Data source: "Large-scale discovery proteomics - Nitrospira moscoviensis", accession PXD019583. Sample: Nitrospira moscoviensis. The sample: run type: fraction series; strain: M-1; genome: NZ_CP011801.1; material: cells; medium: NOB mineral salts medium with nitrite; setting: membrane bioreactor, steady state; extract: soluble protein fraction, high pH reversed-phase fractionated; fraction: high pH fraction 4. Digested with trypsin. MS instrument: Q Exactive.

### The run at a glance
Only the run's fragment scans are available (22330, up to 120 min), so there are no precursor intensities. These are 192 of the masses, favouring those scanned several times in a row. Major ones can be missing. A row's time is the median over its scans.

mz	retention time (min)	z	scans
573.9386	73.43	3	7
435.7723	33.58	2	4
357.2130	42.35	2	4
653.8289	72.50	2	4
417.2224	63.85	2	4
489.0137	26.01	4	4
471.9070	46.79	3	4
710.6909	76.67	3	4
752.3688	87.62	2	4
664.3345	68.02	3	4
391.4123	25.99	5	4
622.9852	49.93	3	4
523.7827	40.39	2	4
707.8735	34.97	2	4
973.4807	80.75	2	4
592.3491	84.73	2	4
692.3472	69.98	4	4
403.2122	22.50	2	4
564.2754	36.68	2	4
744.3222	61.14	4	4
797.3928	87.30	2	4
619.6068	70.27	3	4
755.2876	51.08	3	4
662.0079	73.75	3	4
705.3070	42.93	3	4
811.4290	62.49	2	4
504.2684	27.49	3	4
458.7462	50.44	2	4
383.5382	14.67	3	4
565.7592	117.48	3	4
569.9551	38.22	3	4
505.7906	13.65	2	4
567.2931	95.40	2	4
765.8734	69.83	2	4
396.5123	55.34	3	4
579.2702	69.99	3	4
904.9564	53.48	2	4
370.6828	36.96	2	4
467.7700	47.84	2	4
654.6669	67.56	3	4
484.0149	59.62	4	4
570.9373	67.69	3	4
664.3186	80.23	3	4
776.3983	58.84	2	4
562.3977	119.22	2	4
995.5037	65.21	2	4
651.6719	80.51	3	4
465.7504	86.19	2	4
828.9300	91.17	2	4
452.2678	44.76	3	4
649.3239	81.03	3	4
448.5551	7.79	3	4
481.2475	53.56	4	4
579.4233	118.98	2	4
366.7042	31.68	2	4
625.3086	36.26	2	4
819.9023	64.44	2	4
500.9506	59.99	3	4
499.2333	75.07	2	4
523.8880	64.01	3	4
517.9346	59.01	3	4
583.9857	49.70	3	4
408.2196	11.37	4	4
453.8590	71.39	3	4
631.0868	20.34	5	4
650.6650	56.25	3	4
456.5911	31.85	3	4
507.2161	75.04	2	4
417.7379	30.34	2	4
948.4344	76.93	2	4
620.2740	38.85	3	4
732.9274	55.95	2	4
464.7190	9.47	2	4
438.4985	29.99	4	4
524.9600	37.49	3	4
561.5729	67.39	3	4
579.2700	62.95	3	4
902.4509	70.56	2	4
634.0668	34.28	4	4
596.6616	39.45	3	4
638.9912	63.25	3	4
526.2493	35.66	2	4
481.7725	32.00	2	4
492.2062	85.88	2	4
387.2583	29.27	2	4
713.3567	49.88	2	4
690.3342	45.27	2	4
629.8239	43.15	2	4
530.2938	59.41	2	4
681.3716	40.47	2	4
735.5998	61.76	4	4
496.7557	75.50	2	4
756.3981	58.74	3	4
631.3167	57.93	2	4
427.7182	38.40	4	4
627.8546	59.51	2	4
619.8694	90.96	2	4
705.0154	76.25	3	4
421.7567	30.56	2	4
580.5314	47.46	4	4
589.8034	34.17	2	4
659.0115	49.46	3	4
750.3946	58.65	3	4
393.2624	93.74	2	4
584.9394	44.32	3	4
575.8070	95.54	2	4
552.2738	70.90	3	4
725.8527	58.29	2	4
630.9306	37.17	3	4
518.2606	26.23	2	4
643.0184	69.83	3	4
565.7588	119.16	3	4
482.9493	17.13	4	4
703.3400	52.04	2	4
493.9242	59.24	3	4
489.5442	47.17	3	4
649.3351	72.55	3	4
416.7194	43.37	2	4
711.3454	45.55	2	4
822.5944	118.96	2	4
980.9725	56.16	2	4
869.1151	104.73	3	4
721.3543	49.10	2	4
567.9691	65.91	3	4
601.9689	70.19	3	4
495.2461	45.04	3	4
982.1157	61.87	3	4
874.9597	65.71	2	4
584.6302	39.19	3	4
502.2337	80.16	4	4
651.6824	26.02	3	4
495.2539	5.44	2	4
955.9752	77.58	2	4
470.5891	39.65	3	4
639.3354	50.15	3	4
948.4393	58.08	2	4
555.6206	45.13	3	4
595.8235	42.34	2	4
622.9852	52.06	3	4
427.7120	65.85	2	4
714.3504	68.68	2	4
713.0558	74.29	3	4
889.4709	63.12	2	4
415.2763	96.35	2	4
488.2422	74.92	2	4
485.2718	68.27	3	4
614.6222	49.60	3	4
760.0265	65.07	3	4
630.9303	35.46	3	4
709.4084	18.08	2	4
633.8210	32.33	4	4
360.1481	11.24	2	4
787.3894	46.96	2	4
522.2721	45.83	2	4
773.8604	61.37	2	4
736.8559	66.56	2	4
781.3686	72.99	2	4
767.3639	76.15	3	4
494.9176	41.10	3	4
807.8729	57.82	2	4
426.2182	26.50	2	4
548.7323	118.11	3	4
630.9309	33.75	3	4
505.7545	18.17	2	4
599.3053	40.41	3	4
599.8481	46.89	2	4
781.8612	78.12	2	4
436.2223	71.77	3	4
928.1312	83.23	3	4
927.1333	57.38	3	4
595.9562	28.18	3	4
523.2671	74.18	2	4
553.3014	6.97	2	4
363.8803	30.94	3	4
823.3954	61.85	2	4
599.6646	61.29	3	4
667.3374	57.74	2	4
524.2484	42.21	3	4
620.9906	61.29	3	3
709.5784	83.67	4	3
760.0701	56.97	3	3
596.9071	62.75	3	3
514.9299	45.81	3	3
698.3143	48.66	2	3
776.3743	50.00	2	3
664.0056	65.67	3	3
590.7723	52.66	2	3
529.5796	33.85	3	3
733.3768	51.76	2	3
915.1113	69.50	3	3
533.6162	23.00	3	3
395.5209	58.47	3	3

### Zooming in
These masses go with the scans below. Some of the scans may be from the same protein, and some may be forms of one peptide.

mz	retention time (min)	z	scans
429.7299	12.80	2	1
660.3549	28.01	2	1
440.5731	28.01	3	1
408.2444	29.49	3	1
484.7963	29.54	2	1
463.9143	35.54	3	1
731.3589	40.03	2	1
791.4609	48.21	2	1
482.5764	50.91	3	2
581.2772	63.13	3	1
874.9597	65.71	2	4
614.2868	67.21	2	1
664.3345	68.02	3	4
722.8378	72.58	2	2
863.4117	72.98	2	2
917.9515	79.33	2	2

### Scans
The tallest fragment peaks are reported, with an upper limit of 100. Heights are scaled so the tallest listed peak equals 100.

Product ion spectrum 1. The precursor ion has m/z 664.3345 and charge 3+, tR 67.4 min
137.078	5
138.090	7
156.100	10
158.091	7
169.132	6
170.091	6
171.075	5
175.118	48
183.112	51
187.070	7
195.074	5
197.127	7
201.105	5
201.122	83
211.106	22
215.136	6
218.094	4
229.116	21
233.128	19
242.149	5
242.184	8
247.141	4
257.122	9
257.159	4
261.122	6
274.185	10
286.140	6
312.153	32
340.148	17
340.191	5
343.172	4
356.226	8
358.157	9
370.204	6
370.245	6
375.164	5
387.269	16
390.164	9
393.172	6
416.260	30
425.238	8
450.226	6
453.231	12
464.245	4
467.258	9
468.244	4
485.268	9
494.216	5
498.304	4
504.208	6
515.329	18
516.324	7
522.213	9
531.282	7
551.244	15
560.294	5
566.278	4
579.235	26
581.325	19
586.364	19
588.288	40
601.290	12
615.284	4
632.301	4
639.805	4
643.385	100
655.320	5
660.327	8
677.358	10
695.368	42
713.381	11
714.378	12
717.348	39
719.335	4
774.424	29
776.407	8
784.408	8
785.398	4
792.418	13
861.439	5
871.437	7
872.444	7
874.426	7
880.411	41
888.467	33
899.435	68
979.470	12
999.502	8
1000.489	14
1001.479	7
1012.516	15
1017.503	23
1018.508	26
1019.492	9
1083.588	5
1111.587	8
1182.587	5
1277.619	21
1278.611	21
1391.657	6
Leading candidate: RC[Carbamidomethyl]TGLPVDIVYGEDGIAR (99%)
Identified fragments:
158.09: y1-NH3
175.12: y1
242.15: internal GIA
286.14: internal DGI
312.15: internal PVD
343.17: b6^2+
416.26: y4
425.24: internal LPVD
531.28: y5
560.29: a5
588.29: b5
660.33: y6
717.35: y7
784.41: b7
871.44: a8
872.44: a8 M+1
880.41: y8
899.44: b8
979.47: y9
1012.52: b9
1083.59: a10
1111.59: b10
Likely co-fragmented peptide: EVELKNPYENMGAQLVR, 3+, precursor 664.01. Ions: b2 229.12, y2 274.19, b3 358.16, y3 387.27, y4 515.33, y5 586.36, y6 643.39, b6 713.38, y7 774.42, y8 888.47, y9 1017.50, y11 1277.62, y12 1391.66

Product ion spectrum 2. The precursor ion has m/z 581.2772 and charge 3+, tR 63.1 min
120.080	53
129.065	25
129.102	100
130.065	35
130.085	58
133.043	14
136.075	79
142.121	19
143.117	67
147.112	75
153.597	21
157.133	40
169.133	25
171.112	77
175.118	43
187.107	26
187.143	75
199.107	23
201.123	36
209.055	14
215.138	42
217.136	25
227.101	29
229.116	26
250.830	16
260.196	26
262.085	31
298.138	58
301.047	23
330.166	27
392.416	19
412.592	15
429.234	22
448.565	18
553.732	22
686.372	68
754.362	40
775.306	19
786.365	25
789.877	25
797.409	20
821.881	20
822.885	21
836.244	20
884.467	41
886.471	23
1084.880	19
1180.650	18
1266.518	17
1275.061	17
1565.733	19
Leading candidate: VAGDRMDEAIM[Oxidation]NYIK (75%) / VAGDRM[Oxidation]DEAIMNYIK (15%)
Too few site-determining ions to place the modification firmly.
Identified fragments (best match):
129.10: y1-H2O
130.09: y1-NH3
136.08: Imm-Y
143.12: a2
147.11: y1
171.11: b2
260.20: y2
754.36: y13-CH4SO^2+
786.37: y13^2+
789.88: y14-CH4SO^2+
797.41: y6
821.88: y14^2+

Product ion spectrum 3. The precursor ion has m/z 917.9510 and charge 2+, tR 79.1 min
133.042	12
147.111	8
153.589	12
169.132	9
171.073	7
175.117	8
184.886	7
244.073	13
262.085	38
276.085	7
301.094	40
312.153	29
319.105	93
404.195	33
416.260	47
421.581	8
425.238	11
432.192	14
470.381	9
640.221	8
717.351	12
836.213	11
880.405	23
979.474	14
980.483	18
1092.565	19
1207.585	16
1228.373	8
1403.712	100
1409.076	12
Relative to scan 1, the neutral mass is about 156.09 Da lighter. Recurring here: scan 1's y1, y4, y7, y8 and y9. Shifted by that mass: that scan's b5 to 432.19 (b4 here).
Leading candidate: C[Carbamidomethyl]TGLPVDIVYGEDGIAR (99%)
Identified fragments:
133.04: a1
175.12: y1
244.07: b2-H2O
262.09: b2
301.09: b3-H2O
312.15: internal PVD
319.11: b3
404.20: a4
416.26: y4
425.24: internal LPVD
432.19: b4
717.35: y7
880.41: y8
979.47: y9
1092.57: y10
1207.59: y11
1403.71: y13

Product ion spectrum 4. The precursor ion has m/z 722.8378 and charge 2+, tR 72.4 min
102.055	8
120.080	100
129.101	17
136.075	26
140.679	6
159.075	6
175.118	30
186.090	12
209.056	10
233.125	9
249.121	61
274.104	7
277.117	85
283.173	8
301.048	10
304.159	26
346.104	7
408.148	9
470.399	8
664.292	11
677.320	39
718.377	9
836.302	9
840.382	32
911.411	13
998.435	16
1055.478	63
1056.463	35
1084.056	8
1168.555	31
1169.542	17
Leading candidate: FEIGSAYPFEER (99%)
Identified fragments:
102.06: Imm-E
120.08: Imm-F
136.08: Imm-Y
159.08: internal SA
175.12: y1
249.12: a2
277.12: b2
304.16: y2
677.32: y5
840.38: y6
911.41: y7
1055.48: y9
1168.56: y10

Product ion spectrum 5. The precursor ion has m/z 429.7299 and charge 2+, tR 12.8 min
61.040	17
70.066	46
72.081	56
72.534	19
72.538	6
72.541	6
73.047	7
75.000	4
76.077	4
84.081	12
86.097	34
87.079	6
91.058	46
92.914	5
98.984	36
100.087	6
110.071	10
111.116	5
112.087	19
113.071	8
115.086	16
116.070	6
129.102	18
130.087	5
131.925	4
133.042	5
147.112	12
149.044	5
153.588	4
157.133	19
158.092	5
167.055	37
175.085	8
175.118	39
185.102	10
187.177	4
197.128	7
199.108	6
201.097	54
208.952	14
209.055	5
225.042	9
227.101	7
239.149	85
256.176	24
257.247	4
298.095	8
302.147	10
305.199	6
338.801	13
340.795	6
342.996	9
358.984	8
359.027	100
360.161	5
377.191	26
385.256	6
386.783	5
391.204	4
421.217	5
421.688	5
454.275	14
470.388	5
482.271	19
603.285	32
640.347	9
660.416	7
Leading candidate: unidentified

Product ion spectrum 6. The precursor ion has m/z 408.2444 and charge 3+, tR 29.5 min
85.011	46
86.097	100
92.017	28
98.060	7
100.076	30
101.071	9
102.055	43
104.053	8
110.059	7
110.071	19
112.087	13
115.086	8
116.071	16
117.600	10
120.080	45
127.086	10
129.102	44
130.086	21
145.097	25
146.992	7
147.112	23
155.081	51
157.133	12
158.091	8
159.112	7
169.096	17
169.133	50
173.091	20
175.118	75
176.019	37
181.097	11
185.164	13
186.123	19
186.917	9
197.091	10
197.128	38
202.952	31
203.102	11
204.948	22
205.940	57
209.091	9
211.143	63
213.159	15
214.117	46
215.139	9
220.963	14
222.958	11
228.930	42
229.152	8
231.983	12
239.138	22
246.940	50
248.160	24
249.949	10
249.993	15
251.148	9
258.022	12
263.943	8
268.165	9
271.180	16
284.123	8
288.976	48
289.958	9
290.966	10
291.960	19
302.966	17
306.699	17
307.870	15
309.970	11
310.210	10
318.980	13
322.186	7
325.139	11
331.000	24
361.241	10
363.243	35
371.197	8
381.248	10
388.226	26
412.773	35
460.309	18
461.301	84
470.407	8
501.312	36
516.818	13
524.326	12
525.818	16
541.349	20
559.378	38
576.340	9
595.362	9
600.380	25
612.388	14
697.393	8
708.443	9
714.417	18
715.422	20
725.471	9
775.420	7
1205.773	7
Leading candidate: ATEPVLAPIRR (99%)
Identified fragments:
86.10: Imm-L/I
102.06: Imm-E
112.09: Imm-R-NH3
145.10: a2
155.08: b2-H2O
158.09: y1-NH3
173.09: b2
175.12: y1
271.18: y4^2+
284.12: b3-H2O
306.70: y5^2+
307.87: y8^3+
310.21: internal PVL
363.24: y6^2+
381.25: internal PVLA
412.77: y7^2+
461.30: y8^2+
516.82: y9-H2O^2+
524.33: y4-NH3
525.82: y9^2+
541.35: y4
576.34: y10^2+
595.36: y5-NH3
612.39: y5
708.44: y6-NH3
725.47: y6
Likely co-fragmented peptide: VNVLNVR, 2+, precursor 407.25. Ions: b2 214.12, y3 388.23, y4 501.31, y5 600.38, y6 714.42

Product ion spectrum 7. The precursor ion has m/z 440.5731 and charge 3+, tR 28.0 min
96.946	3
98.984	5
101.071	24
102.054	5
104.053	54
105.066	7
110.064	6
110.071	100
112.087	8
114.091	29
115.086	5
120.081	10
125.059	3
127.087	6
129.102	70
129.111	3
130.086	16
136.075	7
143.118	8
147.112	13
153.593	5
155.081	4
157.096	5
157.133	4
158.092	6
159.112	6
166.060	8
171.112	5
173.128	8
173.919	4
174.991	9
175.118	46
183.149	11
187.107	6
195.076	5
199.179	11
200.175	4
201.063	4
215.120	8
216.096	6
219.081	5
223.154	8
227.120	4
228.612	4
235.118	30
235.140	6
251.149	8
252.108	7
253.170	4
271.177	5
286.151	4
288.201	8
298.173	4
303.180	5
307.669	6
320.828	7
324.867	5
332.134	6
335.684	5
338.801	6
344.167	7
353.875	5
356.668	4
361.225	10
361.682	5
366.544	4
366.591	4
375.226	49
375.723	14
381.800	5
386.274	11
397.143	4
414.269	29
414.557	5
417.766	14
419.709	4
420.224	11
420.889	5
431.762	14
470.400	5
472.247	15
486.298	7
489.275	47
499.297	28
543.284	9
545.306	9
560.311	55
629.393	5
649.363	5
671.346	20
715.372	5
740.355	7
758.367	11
Leading candidate: KVSVMSQANSLR (99%)
Identified fragments:
101.07: Imm-Q
104.05: Imm-M
112.09: Imm-R-NH3
129.11: Imm-R
158.09: y1-NH3
175.12: y1
200.18: a2
271.18: y2-NH3
288.20: y2
298.17: b3-NH3
307.67: b6-H2O^2+
335.68: y6-H2O^2+
386.27: a4
414.27: b4
472.25: y4-NH3
489.28: y4
543.28: y5-NH3
545.31: b5
560.31: y5
671.35: y6-NH3
758.37: y7-NH3

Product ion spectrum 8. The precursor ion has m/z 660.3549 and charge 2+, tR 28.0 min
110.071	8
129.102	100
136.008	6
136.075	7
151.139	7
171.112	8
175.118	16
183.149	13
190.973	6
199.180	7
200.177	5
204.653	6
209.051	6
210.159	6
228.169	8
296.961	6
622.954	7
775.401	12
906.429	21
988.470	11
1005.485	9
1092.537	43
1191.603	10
Leading candidate: KVSVMSQANSLR (90%)
Identified fragments:
175.12: y1
200.18: a2
210.16: b2-H2O
228.17: b2
775.40: y7
906.43: y8
988.47: y9-NH3
1092.54: y10
1191.60: y11

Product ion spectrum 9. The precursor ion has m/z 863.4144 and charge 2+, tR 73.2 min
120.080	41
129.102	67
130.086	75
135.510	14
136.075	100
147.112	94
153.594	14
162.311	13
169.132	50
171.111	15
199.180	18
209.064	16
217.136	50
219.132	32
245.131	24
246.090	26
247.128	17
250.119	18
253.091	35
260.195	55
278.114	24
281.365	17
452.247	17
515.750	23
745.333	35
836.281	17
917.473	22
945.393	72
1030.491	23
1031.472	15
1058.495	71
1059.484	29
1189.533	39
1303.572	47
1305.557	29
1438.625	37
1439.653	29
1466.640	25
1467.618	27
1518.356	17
Leading candidate: VAGDRMDEAIMNYIK (99%)
Identified fragments:
129.10: y1-H2O
130.09: y1-NH3
136.08: Imm-Y
147.11: y1
171.11: b2
217.14: internal IM-CO
245.13: internal IM
246.09: internal MN
250.12: internal NY-CO
260.20: y2
278.11: internal NY
745.33: b7
945.39: b9
1030.49: a10
1058.50: b10
1189.53: b11
1303.57: b12
1466.64: b13

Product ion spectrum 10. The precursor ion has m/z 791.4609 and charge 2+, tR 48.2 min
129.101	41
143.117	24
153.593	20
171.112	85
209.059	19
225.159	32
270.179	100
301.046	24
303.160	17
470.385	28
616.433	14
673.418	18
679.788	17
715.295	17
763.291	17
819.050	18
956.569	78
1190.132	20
Leading candidate: GIVLNEPSVVAVEKK (90%)
Identified fragments:
129.10: y1-H2O
143.12: a2
171.11: b2
270.18: b3
673.42: y6
956.57: y9

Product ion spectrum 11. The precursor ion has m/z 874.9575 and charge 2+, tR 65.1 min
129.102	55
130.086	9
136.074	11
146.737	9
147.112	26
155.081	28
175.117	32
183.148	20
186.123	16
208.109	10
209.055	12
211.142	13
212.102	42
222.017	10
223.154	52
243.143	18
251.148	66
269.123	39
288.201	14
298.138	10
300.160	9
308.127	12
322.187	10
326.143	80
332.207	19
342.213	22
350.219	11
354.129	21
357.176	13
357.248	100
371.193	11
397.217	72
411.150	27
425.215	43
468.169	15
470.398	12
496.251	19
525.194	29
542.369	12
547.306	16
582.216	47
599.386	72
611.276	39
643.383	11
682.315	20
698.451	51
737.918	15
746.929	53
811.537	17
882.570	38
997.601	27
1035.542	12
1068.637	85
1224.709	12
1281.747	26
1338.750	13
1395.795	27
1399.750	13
Leading candidate: no confident match

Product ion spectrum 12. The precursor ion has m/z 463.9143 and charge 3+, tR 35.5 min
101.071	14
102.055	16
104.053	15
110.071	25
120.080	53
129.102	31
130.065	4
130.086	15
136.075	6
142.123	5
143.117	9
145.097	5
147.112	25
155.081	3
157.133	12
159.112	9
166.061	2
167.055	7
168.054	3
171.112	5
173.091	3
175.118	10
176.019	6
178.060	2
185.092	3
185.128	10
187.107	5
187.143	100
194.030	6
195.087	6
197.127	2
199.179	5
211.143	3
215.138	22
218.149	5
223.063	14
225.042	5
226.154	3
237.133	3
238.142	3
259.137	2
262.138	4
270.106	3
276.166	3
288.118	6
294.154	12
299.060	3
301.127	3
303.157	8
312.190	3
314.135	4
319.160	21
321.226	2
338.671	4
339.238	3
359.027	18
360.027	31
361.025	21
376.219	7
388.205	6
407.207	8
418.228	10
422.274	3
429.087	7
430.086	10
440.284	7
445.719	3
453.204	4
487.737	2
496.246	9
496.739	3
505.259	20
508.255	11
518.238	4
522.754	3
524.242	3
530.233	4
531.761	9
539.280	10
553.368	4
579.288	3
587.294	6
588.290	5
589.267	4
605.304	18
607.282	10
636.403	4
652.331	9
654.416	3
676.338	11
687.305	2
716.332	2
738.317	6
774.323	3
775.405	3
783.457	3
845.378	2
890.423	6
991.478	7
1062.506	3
Leading candidate: TLIATDVHYSAAK (99%)
Identified fragments:
110.07: Imm-H
129.10: y1-H2O
130.09: y1-NH3
136.08: Imm-Y
145.10: y3^2+
147.11: y1
187.14: a2
197.13: b2-H2O
215.14: b2
218.15: y2
270.11: internal ATD-H2O
288.12: internal ATD
338.67: y6^2+
376.22: y4
388.21: y7^2+
445.72: y8^2+
453.20: internal TDVH
496.25: y9^2+
522.75: y10-H2O^2+
531.76: y10^2+
539.28: y5
676.34: y6
775.41: y7
991.48: y9
Likely co-fragmented peptide: KPLTITEPTMTR, 3+, precursor 463.26. Ions: y1 175.12, b2 226.15, y2 276.17, b3 339.24, y3 407.21, b4 440.28, y4 508.26, b5 553.37, y5 605.30, b6 654.42, b7 783.46

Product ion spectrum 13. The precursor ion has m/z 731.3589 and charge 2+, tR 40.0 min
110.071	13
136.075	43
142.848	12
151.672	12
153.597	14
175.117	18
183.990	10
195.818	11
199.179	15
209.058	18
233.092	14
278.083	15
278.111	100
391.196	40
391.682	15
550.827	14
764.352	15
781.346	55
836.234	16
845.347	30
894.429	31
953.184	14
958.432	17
Leading candidate: YNLLIGEHM[Oxidation]AER (90%)
Identified fragments:
110.07: Imm-H
136.08: Imm-Y
175.12: y1
278.11: b2
391.20: b3
781.35: y7-CH4SO
845.35: y7
894.43: y8-CH4SO
958.43: y8

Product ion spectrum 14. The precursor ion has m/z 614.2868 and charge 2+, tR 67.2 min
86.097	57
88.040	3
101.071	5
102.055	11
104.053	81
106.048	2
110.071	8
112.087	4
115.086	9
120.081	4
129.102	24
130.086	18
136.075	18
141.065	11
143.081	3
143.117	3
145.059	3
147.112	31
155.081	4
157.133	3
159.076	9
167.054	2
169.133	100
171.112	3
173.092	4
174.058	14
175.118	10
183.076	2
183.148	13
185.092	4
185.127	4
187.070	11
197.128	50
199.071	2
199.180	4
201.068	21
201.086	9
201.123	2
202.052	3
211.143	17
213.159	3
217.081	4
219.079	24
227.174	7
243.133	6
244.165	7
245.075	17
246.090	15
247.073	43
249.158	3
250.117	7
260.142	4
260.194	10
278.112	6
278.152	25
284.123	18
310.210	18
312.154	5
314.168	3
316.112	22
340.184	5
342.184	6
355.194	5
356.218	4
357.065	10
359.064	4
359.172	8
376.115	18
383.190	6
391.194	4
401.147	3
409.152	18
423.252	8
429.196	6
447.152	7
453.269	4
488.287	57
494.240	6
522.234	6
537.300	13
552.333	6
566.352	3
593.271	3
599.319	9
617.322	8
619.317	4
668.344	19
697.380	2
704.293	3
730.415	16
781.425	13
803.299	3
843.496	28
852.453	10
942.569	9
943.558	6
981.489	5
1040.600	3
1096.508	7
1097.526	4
Relative to scan 9, the neutral mass is about 498.26 Da lighter. Recurring here: that scan's y1 and y2. Moved by the same mass: scan 9's b7 to 247.07 (b2 here).
Leading candidate: MDEAIMNYIK (99%)
Identified fragments:
86.10: Imm-L/I
88.04: Imm-D
102.06: Imm-E
104.05: Imm-M
129.10: y1-H2O
130.09: y1-NH3
136.08: Imm-Y
147.11: y1
219.08: a2
247.07: b2
260.19: y2
314.17: internal EAI
316.11: internal DEA
359.17: internal IMN
376.12: b3
391.19: internal NYI
409.15: internal MNY
423.25: y3
429.20: internal DEAI
447.15: b4
522.23: internal IMNY
537.30: y4
668.34: y5
781.43: y6
852.45: y7
981.49: y8
Likely co-fragmented peptide: ADPVLLEPIMK, 2+, precursor 613.34. Ions: b2 187.07, y2 278.15, b3 284.12, b4 383.19, y4 488.29, y6 730.42, y7 843.50, y8 942.57

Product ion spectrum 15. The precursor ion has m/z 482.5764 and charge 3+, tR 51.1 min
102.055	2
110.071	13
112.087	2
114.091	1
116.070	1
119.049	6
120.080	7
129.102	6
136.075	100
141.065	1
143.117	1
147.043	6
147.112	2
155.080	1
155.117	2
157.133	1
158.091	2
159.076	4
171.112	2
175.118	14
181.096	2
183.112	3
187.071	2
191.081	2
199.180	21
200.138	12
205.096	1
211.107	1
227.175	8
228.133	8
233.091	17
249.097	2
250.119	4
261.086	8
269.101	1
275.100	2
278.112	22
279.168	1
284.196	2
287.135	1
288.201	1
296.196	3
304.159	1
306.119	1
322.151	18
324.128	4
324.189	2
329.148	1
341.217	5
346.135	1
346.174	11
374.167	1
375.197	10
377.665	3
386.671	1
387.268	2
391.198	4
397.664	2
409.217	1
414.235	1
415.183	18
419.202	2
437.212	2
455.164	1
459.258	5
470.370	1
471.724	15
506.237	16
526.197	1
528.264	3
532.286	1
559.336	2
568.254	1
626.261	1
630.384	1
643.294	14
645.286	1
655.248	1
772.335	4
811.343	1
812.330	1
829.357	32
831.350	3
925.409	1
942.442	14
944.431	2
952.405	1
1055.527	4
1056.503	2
Against scan 13, this peptide measures about 16.00 Da lighter. The peaks in common include that scan's b2, b3 and y1. Shifted by that mass: that scan's y7 to 829.36, y8 to 942.44.
Leading candidate: YNLLIGEHMAER (99%)
Identified fragments:
102.06: Imm-E
110.07: Imm-H
112.09: Imm-R-NH3
136.08: Imm-Y
143.12: internal IG-CO
158.09: y1-NH3
159.08: internal GE-CO
171.11: internal IG
175.12: y1
187.07: internal GE
199.18: internal LL-CO
200.14: internal NL-CO
227.18: internal LL
228.13: internal NL
250.12: a2
261.09: b2-NH3
278.11: b2
284.20: internal LIG
287.14: y2-NH3
304.16: y2
306.12: internal GEH-H2O
322.15: y5^2+
324.13: internal GEH
341.22: internal NLL
374.17: b3-NH3
375.20: y3
377.67: y6-H2O^2+
386.67: y6^2+
391.20: b3
415.18: y7^2+
437.21: internal IGEH
471.72: y8^2+
506.24: y4
528.26: y9^2+
643.29: y5
772.34: y6
811.34: y7-H2O
812.33: y7-NH3
829.36: y7
925.41: y8-NH3
942.44: y8
1055.53: y9

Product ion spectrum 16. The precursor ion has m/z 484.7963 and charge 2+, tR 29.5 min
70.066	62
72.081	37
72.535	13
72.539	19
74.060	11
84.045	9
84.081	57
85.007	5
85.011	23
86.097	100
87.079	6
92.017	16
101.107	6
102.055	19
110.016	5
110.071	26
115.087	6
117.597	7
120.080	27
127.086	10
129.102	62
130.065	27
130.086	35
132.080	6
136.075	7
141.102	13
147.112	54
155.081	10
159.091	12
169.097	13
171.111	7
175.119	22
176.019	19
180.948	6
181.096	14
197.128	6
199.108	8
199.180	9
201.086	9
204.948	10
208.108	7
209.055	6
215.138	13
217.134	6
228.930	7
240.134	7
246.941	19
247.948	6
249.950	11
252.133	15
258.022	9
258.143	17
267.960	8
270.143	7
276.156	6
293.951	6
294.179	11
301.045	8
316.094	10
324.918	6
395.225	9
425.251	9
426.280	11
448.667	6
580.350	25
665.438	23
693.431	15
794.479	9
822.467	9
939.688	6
Leading candidate: RVGLPGLEK (95%)
Identified fragments:
70.07: Imm-P
72.08: Imm-V
84.05: Imm-E-H2O
84.08: Imm-K-NH3
86.10: Imm-L/I
101.11: Imm-K
102.06: Imm-E
129.10: y1-H2O
130.09: y1-NH3
147.11: y1
258.14: y2-H2O
276.16: y2
426.28: b4
580.35: b6
665.44: a7
693.43: b7
794.48: y8-H2O
822.47: b8

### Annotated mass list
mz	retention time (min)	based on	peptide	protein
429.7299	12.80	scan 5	unlabelled	-
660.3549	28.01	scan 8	KVSVMSQANSLR	mreB
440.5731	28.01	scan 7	KVSVMSQANSLR	mreB
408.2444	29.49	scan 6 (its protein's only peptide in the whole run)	ATEPVLAPIRR	YggT family protein (A0A0K2G7Y5) (rests on one peptide)
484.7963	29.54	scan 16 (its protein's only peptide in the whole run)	RVGLPGLEK	gppA (rests on one peptide)
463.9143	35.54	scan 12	TLIATDVHYSAAK	DUF5666 domain-containing protein (A0A0K2G7S6)
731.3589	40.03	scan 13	YNLLIGEHM[Oxidation]AER	mreB
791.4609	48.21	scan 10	GIVLNEPSVVAVEKK	mreB
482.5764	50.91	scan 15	YNLLIGEHMAER	mreB
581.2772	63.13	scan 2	VAGDRMDEAIM[Oxidation]NYIK (site uncertain)	mreB
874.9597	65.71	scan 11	unlabelled	-
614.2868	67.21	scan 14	MDEAIMNYIK	mreB
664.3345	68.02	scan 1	RC[Carbamidomethyl]TGLPVDIVYGEDGIAR	dxr
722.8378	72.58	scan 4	FEIGSAYPFEER	mreB
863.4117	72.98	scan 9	VAGDRMDEAIMNYIK	mreB
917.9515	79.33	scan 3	C[Carbamidomethyl]TGLPVDIVYGEDGIAR	dxr

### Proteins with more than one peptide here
- Scans 1 and 3: 2 peptides of 1-deoxy-D-xylulose 5-phosphate reductoisomerase (dxr, A0A0K2GA35). These scans cover residues 68-85 of its 386 residues.
- Scans 2, 4, 7, 8, 9, 10, 13, 14 and 15: 6 peptides of Cell shape-determining protein MreB (mreB, A0A0K2G8L5). These scans cover residues 32-46, 186-200, 203-214, 217-228 and 338-349 of its 349 residues.